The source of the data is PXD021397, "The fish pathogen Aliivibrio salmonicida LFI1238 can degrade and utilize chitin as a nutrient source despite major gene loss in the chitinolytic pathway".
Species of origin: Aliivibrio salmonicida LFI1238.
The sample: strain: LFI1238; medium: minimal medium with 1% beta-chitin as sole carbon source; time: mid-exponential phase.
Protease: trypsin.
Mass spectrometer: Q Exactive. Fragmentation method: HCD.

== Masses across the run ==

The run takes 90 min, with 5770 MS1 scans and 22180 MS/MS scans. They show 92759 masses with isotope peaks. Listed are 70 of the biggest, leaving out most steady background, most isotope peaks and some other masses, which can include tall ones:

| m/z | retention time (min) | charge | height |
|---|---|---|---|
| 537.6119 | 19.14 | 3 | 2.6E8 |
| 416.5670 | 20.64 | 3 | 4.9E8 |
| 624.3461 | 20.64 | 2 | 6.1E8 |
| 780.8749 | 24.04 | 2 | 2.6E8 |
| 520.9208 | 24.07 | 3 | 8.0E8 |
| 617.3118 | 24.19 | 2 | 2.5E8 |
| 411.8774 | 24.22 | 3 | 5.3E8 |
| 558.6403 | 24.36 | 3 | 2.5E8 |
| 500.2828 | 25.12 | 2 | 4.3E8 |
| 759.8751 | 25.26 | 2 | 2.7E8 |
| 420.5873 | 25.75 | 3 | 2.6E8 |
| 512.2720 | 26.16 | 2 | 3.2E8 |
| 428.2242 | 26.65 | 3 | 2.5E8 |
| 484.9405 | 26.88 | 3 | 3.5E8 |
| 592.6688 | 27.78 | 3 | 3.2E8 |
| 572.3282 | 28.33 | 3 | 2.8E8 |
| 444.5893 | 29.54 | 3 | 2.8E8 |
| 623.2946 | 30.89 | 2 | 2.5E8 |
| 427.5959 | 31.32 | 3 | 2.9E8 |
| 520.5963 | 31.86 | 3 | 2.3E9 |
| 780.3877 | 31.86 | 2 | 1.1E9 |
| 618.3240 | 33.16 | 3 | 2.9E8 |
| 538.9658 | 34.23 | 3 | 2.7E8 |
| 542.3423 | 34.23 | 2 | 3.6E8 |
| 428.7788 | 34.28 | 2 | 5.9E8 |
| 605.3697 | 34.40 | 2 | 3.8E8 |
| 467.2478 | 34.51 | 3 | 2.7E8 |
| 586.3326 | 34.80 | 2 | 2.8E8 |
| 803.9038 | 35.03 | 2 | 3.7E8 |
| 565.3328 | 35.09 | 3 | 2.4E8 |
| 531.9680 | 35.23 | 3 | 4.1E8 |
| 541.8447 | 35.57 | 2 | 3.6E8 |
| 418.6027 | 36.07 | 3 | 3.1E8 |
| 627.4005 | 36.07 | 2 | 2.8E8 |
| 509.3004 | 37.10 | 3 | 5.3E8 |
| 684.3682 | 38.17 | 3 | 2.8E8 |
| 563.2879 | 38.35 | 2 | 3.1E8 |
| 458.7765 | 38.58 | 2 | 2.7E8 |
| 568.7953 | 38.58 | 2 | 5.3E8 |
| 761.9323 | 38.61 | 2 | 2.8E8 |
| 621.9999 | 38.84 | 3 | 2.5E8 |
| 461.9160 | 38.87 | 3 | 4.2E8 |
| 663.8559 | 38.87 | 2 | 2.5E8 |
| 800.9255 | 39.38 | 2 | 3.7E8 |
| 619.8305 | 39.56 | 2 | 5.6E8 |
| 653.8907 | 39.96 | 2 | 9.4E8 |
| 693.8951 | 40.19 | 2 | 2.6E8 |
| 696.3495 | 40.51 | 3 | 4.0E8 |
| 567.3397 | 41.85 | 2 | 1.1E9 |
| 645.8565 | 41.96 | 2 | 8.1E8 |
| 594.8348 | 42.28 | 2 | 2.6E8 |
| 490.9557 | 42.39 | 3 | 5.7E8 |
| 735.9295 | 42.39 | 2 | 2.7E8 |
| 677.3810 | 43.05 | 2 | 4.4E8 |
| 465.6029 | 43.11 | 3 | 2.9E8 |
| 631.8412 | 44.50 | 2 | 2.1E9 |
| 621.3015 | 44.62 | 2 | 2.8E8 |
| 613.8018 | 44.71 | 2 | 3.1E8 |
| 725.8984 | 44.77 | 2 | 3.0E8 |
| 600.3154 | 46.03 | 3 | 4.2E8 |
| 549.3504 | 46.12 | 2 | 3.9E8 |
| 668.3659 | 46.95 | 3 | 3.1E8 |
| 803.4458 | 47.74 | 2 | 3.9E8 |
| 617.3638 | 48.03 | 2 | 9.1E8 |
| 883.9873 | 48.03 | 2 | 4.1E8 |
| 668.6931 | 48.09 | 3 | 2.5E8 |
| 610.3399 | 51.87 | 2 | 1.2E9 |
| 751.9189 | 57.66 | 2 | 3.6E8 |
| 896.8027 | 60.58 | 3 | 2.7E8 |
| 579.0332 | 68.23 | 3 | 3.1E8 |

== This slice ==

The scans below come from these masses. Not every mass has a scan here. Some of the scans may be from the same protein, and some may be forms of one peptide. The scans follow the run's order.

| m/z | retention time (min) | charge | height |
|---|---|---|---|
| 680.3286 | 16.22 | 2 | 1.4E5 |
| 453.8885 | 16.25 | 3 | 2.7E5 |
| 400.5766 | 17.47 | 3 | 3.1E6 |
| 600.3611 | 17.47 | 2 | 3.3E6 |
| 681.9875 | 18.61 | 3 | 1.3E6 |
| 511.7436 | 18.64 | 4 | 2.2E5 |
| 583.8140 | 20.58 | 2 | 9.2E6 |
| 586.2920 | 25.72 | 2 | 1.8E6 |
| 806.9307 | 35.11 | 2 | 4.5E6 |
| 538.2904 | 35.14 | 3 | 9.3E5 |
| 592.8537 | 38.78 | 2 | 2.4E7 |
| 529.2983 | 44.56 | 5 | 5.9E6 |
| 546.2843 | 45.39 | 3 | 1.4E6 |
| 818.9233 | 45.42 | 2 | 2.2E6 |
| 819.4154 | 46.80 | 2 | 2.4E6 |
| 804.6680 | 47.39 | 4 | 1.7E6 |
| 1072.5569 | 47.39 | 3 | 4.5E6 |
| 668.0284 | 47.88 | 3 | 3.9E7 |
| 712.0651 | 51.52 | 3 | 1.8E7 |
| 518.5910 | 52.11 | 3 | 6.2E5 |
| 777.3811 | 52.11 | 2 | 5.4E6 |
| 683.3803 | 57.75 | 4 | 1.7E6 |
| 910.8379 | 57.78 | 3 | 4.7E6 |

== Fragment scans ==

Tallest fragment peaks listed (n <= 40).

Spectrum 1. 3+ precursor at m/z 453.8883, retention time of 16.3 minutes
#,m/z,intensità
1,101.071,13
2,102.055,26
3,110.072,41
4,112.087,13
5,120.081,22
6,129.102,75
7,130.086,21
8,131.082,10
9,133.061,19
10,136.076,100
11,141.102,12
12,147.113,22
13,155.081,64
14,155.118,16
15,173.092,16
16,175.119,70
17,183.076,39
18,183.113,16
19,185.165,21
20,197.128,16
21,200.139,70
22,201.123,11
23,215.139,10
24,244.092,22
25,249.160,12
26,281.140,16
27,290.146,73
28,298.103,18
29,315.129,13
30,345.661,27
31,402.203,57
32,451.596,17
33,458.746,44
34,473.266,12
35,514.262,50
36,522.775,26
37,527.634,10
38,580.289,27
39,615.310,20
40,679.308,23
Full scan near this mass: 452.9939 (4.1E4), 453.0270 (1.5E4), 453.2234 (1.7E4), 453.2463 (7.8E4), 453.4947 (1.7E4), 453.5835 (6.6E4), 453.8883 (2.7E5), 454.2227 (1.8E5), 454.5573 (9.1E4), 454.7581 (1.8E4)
What each peak is: y1 at 175.12; y2 at 290.15; y4^2 at 281.14; y5^2 at 345.66; y6^2 at 402.20; y7^2 at 458.75; y8^2 at 522.78; y9^2 at 580.29; y8-NH3^2 at 514.26; b2-H2O at 183.08; b3-H2O at 298.10; a1 at 102.06; a2 at 173.09; int DQ at 244.09; int ADQ at 315.13; immonium Q at 101.07; immonium R-NH3 at 112.09
Hits:
  EADQLLERDDR - firm, 99%

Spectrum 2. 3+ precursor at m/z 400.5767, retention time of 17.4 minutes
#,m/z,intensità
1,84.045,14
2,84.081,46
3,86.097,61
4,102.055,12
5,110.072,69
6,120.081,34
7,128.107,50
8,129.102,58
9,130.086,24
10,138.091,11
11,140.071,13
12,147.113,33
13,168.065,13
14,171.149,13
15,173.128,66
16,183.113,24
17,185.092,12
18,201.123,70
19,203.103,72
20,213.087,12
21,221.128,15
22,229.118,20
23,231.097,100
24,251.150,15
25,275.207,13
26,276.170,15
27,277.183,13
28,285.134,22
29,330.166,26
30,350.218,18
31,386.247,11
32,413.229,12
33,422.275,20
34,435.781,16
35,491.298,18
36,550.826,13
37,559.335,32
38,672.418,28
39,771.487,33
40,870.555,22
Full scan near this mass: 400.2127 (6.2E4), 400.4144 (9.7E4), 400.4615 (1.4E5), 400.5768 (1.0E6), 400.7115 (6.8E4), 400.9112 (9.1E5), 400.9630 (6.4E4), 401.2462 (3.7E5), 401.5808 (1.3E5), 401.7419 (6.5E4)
What each peak is: y1 at 147.11; y2 at 275.21; y3 at 422.28; y4 at 559.34; y5 at 672.42; y6 at 771.49; y6^2 at 386.25; y7 at 870.56; y7^2 at 435.78; y9^2 at 550.83; b2 at 201.12; b3 at 330.17; y1-H2O at 129.10; y1-NH3 at 130.09; y8-H2O^2 at 491.30; b2-H2O at 183.11; a2 at 173.13; int TE-CO at 203.10; int TE-H2O at 213.09; int EV at 229.12; int TE at 231.10; int IH at 251.15; int FK at 276.17; int HF at 285.13; int VIH at 350.22; int HFK at 413.23; immonium E-H2O at 84.05; immonium K-NH3 at 84.08; immonium L/I at 86.10; immonium E at 102.06; immonium H at 110.07; immonium F at 120.08
Hits:
  VTEVVIHFKK - firm, 99%

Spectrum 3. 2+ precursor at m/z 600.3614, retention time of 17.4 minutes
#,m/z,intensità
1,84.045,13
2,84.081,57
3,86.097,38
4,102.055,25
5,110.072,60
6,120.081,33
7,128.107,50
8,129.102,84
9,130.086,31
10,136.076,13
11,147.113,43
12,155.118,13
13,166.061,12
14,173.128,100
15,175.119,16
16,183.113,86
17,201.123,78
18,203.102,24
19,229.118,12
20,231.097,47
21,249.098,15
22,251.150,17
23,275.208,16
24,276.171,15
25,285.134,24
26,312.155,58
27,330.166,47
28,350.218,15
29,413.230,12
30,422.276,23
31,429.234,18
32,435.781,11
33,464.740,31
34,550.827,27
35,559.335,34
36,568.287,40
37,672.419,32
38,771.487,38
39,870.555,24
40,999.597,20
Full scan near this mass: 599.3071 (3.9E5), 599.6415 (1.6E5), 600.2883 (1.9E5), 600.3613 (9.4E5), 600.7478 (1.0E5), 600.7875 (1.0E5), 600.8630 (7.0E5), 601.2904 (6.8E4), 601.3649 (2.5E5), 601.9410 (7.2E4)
Same neutral mass as scan 2, at another charge and at about the same time. Recurring here: scan 2's y2, y3, y4, y5, y6, y7, y7^2 and y9^2.
What each peak is: y1 at 147.11; y2 at 275.21; y3 at 422.28; y4 at 559.34; y5 at 672.42; y6 at 771.49; y7 at 870.56; y7^2 at 435.78; y8 at 999.60; y9^2 at 550.83; b2 at 201.12; b3 at 330.17; b4 at 429.23; y1-H2O at 129.10; y1-NH3 at 130.09; b2-H2O at 183.11; b3-H2O at 312.16; a2 at 173.13; int TE-CO at 203.10; int EV at 229.12; int TE at 231.10; int IH at 251.15; int FK at 276.17; int HF at 285.13; int VIH at 350.22; int HFK at 413.23; immonium E-H2O at 84.05; immonium K-NH3 at 84.08; immonium L/I at 86.10; immonium E at 102.06; immonium H at 110.07; immonium F at 120.08
Hits:
  VTEVVIHFKK - firm, 99%

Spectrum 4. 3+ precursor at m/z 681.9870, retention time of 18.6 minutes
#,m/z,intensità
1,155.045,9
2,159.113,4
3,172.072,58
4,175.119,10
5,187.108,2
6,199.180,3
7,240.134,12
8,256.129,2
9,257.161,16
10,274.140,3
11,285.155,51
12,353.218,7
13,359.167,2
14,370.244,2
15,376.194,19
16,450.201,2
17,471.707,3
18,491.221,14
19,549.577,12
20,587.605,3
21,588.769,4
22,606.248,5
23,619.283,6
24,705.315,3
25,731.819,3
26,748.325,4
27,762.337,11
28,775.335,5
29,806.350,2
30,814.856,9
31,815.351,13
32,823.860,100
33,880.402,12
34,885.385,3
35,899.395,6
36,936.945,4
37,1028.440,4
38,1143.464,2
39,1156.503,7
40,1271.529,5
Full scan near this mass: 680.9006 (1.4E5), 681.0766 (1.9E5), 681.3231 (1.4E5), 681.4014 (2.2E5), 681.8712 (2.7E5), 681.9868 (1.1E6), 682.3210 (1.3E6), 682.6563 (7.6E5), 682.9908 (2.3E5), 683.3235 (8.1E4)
What each peak is: y1 at 175.12; y3 at 376.19; y4 at 491.22; y5 at 606.25; y6 at 705.32; y7 at 762.34; y8 at 899.40; y8^2 at 450.20; y9 at 1028.44; y10 at 1143.46; y12^2 at 731.82; y13^2 at 775.34; y14^2 at 823.86; y15^2 at 880.40; y16^2 at 936.95; b2 at 172.07; b3 at 285.16; y3-NH3 at 359.17; y14-H2O^2 at 814.86; y14-NH3^2 at 815.35; b2-NH3 at 155.05; a3 at 257.16; int PSYRD at 619.28; int PSYRDE at 748.33
Hits:
  GNLLPSYRDEHGVDDNSR - firm, 99%

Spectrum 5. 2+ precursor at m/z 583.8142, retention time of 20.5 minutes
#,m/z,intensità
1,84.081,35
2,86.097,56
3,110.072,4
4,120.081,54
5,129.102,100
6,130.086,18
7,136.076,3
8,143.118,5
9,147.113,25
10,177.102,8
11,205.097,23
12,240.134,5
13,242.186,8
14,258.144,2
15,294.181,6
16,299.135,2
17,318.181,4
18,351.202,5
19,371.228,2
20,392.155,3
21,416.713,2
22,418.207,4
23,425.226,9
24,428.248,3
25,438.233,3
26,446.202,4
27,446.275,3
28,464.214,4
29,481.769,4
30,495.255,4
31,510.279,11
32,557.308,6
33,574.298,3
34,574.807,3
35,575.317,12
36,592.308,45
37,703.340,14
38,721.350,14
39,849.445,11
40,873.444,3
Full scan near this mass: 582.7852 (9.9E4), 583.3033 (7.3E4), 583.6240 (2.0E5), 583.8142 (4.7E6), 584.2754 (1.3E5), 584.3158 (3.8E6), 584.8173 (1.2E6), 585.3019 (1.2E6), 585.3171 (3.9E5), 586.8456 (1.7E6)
What each peak is: y1 at 147.11; y2 at 294.18; y3 at 351.20; y4 at 438.23; y5 at 495.26; y6 at 592.31; y7 at 721.35; y8 at 849.45; y8^2 at 425.23; y9^2 at 481.77; y10^2 at 510.28; b2 at 205.10; b3 at 318.18; b4 at 446.28; b5 at 575.32; b9 at 873.44; y1-H2O at 129.10; y1-NH3 at 130.09; y6-H2O at 574.30; y7-H2O at 703.34; y8-NH3^2 at 416.71; b5-H2O at 557.31; a2 at 177.10; p-H2O^2 at 574.81; int KE-H2O at 240.13; int LK at 242.19; int KE at 258.14; int PGSG at 299.14; int LKE at 371.23; int GLKE at 428.25; int PGSGF at 446.20; immonium K-NH3 at 84.08; immonium L/I at 86.10; immonium F at 120.08
Hits:
  FGLKEPGSGFK - firm, 99%

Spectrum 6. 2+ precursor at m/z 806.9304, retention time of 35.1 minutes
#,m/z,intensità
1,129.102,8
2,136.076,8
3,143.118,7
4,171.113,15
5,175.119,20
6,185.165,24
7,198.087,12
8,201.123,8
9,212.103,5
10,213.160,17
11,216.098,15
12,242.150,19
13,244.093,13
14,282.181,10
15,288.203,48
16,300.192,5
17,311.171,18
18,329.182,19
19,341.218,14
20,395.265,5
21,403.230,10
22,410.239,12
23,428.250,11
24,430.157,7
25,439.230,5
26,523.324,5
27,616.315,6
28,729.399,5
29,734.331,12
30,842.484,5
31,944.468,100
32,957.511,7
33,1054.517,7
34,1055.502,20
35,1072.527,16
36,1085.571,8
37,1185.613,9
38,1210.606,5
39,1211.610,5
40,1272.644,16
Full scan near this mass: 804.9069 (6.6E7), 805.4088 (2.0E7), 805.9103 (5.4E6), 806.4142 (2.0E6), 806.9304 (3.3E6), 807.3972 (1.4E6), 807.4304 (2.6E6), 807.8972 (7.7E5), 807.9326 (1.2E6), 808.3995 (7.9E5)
What each peak is: y1 at 175.12; y2 at 288.20; y3 at 403.23; y6 at 734.33; y8 at 944.47; y9 at 1072.53; y10 at 1185.61; y11 at 1272.64; b2 at 213.16; b3 at 341.22; b4 at 428.25; y9-H2O at 1054.52; y9-NH3 at 1055.50; b4-H2O at 410.24; b5-H2O at 523.32; a2 at 185.17; int QS-H2O at 198.09; int SL at 201.12; int QS at 216.10; int LQ at 242.15; int LQS-H2O at 311.17; int LQS at 329.18
Hits:
  VLQSLQPISEDDLR - firm, 99%
Likely interfering peptide: NEADVQDLLNAGAQR, charge 2, m/z 807.40; its peaks: b2 at 244.09; b4 at 430.16; y6 at 616.32; y7 at 729.40; y8 at 842.48; y9 at 957.51; y10 at 1085.57

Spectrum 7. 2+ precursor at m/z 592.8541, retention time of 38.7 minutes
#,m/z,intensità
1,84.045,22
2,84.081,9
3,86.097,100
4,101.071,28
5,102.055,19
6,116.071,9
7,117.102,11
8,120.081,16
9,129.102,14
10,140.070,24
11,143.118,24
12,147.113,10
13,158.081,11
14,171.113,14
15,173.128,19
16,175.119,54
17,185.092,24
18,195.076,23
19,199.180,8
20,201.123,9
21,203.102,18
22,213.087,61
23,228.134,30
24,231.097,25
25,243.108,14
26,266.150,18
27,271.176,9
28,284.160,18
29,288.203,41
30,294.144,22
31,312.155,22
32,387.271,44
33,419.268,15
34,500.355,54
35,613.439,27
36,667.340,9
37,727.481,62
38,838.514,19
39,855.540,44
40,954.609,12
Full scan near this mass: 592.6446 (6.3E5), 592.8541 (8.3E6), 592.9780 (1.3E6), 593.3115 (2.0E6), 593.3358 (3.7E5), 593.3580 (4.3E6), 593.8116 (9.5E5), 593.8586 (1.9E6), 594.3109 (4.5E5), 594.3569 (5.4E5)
What each peak is: y1 at 175.12; y2 at 288.20; y3 at 387.27; y4 at 500.36; y5 at 613.44; y6 at 727.48; y7 at 855.54; y8 at 954.61; b2 at 231.10; y2-NH3 at 271.18; y7-NH3 at 838.51; b2-H2O at 213.09; b3-H2O at 312.16; b6-H2O at 667.34; a1 at 102.06; a2 at 203.10; int TV-CO at 173.13; int TV at 201.12; int VQ at 228.13; int QN at 243.11; immonium E-H2O at 84.05; immonium L/I at 86.10; immonium Q at 101.07
Hits:
  ETVQNLLVLR - firm, 99%

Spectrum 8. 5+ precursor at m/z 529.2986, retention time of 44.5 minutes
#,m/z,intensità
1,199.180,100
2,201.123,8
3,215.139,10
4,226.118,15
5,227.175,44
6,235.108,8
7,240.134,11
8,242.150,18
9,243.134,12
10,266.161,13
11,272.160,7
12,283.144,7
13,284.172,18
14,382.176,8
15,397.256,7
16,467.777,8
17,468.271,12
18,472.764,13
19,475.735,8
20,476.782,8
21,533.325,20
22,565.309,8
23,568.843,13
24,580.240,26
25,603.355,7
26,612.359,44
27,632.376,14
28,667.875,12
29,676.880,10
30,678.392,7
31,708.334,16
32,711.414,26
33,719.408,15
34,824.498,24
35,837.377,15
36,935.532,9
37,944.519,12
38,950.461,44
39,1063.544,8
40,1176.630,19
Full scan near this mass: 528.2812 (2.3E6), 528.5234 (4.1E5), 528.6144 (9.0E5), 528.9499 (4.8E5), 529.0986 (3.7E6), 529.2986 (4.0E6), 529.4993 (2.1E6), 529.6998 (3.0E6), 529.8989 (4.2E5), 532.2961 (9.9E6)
What each peak is: y2 at 284.17; y3 at 397.26; y6 at 711.41; y7 at 824.50; y8^2 at 476.78; y9^2 at 533.33; y10^2 at 568.84; y11^2 at 612.36; y12^2 at 676.88; b2 at 227.18; b10 at 1176.63; y2-H2O at 266.16; y8-NH3 at 935.53; y8-H2O^2 at 467.78; y8-NH3^2 at 468.27; y11-H2O^2 at 603.36; y12-H2O^2 at 667.88; a2 at 199.18; int IE-CO at 215.14; int LQ at 242.15; int IE at 243.13; int SAL at 272.16; int PFGYD at 580.24
Hits:
  LIIEKPFGYDLESALQLGKEIHK as its M+1 isotope - firm, 99%

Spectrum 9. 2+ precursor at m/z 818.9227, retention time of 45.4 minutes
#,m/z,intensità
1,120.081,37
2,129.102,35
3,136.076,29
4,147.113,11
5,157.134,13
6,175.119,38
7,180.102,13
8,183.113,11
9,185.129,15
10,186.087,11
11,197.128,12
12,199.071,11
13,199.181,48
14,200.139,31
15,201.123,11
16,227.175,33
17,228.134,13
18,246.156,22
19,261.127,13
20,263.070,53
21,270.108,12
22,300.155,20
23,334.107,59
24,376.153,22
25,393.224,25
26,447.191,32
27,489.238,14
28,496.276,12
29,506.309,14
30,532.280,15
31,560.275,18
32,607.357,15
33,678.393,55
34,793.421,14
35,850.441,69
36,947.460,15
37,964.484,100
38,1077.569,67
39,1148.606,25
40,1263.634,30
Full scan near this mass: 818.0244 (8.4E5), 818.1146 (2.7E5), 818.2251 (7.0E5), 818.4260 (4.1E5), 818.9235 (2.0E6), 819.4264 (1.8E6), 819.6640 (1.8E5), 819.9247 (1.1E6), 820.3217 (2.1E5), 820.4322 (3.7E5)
What each peak is: y1 at 175.12; y2 at 246.16; y3 at 393.22; y4 at 506.31; y5 at 607.36; y6 at 678.39; y7 at 793.42; y8 at 850.44; y9 at 964.48; y10 at 1077.57; y11 at 1148.61; y12 at 1263.63; b2 at 227.18; b4 at 489.24; b5 at 560.28; y9-NH3 at 947.46; b5-CH4SO at 496.28; a2 at 199.18; a5 at 532.28; int AL-CO at 157.13; int AL at 185.13; int LN-CO at 200.14; int LN at 228.13; int LM(ox) at 261.13; int M(ox)D at 263.07; int DAL at 300.16; int M(ox)DA at 334.11; int LM(ox)D at 376.15; int LM(ox)DA at 447.19; immonium F at 120.08
Hits:
  LLM(ox)DALNGDATLFAR - firm, 99%

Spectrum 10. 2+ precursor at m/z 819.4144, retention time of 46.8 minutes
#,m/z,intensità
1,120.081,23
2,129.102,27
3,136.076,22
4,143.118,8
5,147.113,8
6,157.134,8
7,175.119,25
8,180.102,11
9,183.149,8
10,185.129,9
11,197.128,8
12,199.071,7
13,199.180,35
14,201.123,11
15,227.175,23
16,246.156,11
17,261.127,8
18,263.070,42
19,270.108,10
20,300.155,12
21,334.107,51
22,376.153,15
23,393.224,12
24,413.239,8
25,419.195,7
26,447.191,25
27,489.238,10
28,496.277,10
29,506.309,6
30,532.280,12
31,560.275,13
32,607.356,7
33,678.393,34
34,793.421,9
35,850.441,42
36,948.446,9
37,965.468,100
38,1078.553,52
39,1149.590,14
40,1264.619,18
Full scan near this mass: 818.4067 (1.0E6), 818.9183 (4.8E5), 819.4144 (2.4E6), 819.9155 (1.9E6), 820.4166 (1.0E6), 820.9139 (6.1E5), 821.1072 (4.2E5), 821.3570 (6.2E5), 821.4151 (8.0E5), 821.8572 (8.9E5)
Compared with scan 9, the neutral mass is about 0.98 Da heavier. Recurring here: that scan's y1, y2, y3, y4, y5, y6, y7 and y8. Moved by the same mass: that scan's y9 to 965.47, y10 to 1078.55, y11 to 1149.59, y12 to 1264.62.
What each peak is: y1 at 175.12; y2 at 246.16; y3 at 393.22; y4 at 506.31; y5 at 607.36; y6 at 678.39; y7 at 793.42; y8 at 850.44; y9 at 965.47; y10 at 1078.55; y11 at 1149.59; y12 at 1264.62; b2 at 227.18; b4 at 489.24; b5 at 560.28; y9-NH3 at 948.45; b5-CH4SO at 496.28; a2 at 199.18; a5 at 532.28; int AL-CO at 157.13; int AL at 185.13; int LM(ox) at 261.13; int M(ox)D at 263.07; int DAL at 300.16; int M(ox)DA at 334.11; int LM(ox)D at 376.15; int LM(ox)DA at 447.19; immonium F at 120.08
Hits:
  LLM(ox)DALN(deam)GDATLFAR - firm, 99%

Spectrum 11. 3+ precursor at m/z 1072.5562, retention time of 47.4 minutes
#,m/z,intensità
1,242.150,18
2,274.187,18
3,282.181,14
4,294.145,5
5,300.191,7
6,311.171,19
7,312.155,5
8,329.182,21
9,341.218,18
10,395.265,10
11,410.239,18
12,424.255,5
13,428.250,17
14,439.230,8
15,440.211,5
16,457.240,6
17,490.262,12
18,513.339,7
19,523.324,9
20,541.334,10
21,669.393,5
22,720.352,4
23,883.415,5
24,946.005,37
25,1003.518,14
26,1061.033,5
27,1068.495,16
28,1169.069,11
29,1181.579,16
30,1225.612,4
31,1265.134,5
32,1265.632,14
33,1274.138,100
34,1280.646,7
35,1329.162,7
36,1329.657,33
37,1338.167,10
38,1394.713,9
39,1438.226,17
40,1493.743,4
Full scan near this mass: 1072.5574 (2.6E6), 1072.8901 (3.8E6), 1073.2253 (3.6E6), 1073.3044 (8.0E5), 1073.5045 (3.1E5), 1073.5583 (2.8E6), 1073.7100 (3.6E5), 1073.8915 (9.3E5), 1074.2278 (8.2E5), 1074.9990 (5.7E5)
What each peak is: y2 at 274.19; y4 at 490.26; y6 at 720.35; y7 at 883.42; y9 at 1068.50; y10 at 1181.58; y11 at 1280.65; y16^2 at 946.01; y17^2 at 1003.52; y18^2 at 1061.03; y20^2 at 1169.07; y21^2 at 1225.61; y22^2 at 1274.14; y23^2 at 1338.17; y24^2 at 1394.71; y25^2 at 1438.23; b3 at 341.22; b4 at 428.25; b5 at 541.33; b6 at 669.39; y22-H2O^2 at 1265.13; y22-NH3^2 at 1265.63; y23-H2O^2 at 1329.16; y23-NH3^2 at 1329.66; y26-NH3^2 at 1493.74; b4-H2O at 410.24; b5-H2O at 523.32; a5 at 513.34; int LQ at 242.15; int LQS-H2O at 311.17; int LQS at 329.18; int QSLQ at 457.24
Hits:
  VLQSLQPISEDDLRNNLVLGQYTESEVR - firm, 99%

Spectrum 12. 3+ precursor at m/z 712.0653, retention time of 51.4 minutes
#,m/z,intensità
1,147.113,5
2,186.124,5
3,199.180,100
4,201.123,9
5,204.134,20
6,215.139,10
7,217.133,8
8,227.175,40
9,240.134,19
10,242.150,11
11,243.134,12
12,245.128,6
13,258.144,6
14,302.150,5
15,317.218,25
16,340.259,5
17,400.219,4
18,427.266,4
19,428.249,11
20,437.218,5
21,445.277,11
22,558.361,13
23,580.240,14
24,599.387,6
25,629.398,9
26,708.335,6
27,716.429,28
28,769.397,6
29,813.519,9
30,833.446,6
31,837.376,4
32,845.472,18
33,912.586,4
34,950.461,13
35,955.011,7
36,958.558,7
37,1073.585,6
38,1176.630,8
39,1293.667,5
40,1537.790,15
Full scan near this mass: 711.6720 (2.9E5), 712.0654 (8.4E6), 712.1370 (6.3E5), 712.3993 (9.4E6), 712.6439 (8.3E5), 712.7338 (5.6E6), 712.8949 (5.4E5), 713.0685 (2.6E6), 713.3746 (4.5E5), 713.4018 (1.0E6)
What each peak is: y1 at 147.11; y2 at 204.13; y3 at 317.22; y4 at 445.28; y5 at 558.36; y6 at 629.40; y7 at 716.43; y8 at 845.47; y9 at 958.56; y10 at 1073.59; y12 at 1293.67; y14 at 1537.79; y14^2 at 769.40; y15^2 at 833.45; b2 at 227.18; b3 at 340.26; b10 at 1176.63; y2-H2O at 186.12; y4-H2O at 427.27; y4-NH3 at 428.25; a2 at 199.18; int IE-CO at 215.14; int PF-CO at 217.13; int EK-H2O at 240.13; int LQ at 242.15; int IE at 243.13; int PF at 245.13; int EK at 258.14; int PFG at 302.15; int SALQ at 400.22; int PFGYD at 580.24
Hits:
  LIIEKPFGYDLESALQLGK - firm, 99%

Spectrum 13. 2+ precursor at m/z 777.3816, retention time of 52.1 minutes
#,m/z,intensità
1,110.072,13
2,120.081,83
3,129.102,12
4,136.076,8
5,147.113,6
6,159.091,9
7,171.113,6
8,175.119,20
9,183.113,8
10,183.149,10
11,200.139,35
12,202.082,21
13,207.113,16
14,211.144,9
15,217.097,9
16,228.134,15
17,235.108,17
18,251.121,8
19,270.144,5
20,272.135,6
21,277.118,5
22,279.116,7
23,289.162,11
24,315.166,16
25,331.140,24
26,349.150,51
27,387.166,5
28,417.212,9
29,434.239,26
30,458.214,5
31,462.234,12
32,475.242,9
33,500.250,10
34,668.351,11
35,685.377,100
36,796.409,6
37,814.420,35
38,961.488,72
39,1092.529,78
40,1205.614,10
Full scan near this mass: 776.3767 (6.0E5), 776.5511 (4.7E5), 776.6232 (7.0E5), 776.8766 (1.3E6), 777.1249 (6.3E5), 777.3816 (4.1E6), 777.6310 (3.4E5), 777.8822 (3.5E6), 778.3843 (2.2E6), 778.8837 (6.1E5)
What each peak is: y1 at 175.12; y2 at 289.16; y3 at 475.24; y5 at 685.38; y6 at 814.42; y7 at 961.49; y8 at 1092.53; y9 at 1205.61; b2 at 235.11; b3 at 349.15; b4 at 462.23; y2-NH3 at 272.14; y3-NH3 at 458.21; y5-NH3 at 668.35; y6-H2O at 796.41; b2-H2O at 217.10; b3-H2O at 331.14; a2 at 207.11; a4 at 434.24; int PL-CO at 183.15; int NI-CO at 200.14; int SN at 202.08; int PL at 211.14; int NI at 228.13; int MF-CO at 251.12; int FE at 277.12; int MF at 279.12; int SNI at 315.17; immonium F at 120.08; immonium W at 159.09
Hits:
  FSNIMFEPLWNR - firm, 99%

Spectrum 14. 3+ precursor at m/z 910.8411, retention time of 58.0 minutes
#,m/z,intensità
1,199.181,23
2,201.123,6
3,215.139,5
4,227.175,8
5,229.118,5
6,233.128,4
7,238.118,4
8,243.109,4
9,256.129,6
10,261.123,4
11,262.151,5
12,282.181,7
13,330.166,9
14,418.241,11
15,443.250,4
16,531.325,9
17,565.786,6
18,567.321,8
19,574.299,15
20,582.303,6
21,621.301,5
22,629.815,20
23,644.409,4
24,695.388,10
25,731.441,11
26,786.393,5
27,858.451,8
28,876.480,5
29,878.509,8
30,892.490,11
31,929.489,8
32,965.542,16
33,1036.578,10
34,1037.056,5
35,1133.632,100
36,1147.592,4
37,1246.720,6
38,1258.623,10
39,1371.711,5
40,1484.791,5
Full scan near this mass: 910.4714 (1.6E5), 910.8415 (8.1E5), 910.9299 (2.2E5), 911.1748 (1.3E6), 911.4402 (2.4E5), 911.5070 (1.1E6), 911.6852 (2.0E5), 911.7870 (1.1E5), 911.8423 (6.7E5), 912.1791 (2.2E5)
What each peak is: y2 at 262.15; y4 at 418.24; y5 at 531.33; y6 at 644.41; y7 at 731.44; y8 at 878.51; y9 at 965.54; y10 at 1036.58; y11 at 1133.63; y11^2 at 567.32; y12 at 1246.72; b2 at 227.18; b13 at 1484.79; a2 at 199.18; int SI at 201.12; int PAS-H2O at 238.12; int NQ at 243.11; int PAS at 256.13; int IPA at 282.18; int PALYH at 582.30; int PALYHL at 695.39
Hits:
  LIPALYHLYASNQLPASFSILGVSR - good, 90%

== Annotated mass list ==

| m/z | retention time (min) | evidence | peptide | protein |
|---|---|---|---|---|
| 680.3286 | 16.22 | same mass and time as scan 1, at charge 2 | EADQLLERDDR | zwf |
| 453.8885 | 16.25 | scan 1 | EADQLLERDDR | zwf |
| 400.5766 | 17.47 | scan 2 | VTEVVIHFKK | zwf |
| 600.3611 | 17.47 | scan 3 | VTEVVIHFKK | zwf |
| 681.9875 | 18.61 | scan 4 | GNLLPSYRDEHGVDDNSR | zwf |
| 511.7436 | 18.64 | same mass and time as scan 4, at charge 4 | GNLLPSYRDEHGVDDNSR | zwf |
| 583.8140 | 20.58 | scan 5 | FGLKEPGSGFK | zwf |
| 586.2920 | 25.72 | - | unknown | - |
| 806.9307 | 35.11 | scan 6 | VLQSLQPISEDDLR | zwf |
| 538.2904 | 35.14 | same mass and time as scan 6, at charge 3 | VLQSLQPISEDDLR | zwf |
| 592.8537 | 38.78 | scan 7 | ETVQNLLVLR | zwf |
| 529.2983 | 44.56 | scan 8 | LIIEKPFGYDLESALQLGKEIHK as its M+1 isotope | zwf |
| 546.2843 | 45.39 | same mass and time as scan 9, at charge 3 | LLM(ox)DALNGDATLFAR | zwf |
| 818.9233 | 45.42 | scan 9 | LLM(ox)DALNGDATLFAR | zwf |
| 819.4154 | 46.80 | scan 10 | LLM(ox)DALN(deam)GDATLFAR | zwf |
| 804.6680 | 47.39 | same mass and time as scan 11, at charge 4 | VLQSLQPISEDDLRNNLVLGQYTESEVR | zwf |
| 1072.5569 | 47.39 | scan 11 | VLQSLQPISEDDLRNNLVLGQYTESEVR | zwf |
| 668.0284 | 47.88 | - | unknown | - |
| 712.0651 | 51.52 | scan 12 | LIIEKPFGYDLESALQLGK | zwf |
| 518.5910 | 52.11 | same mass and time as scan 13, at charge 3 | FSNIMFEPLWNR | zwf |
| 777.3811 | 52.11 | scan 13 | FSNIMFEPLWNR | zwf |
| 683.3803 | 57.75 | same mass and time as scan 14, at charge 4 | LIPALYHLYASNQLPASFSILGVSR | zwf |
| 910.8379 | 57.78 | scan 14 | LIPALYHLYASNQLPASFSILGVSR | zwf |

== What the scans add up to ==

- Scans 1, 2, 3, 4, 5, 6, 7, 8, 9, 10, 11, 12, 13 and 14: 12 peptides of Glucose-6-phosphate 1-dehydrogenase (zwf, B6ERV7). These scans cover residues 23-47, 148-170, 187-208, 272-317, 350-359, 388-398, 423-437 and 473-483 of its 500 residues.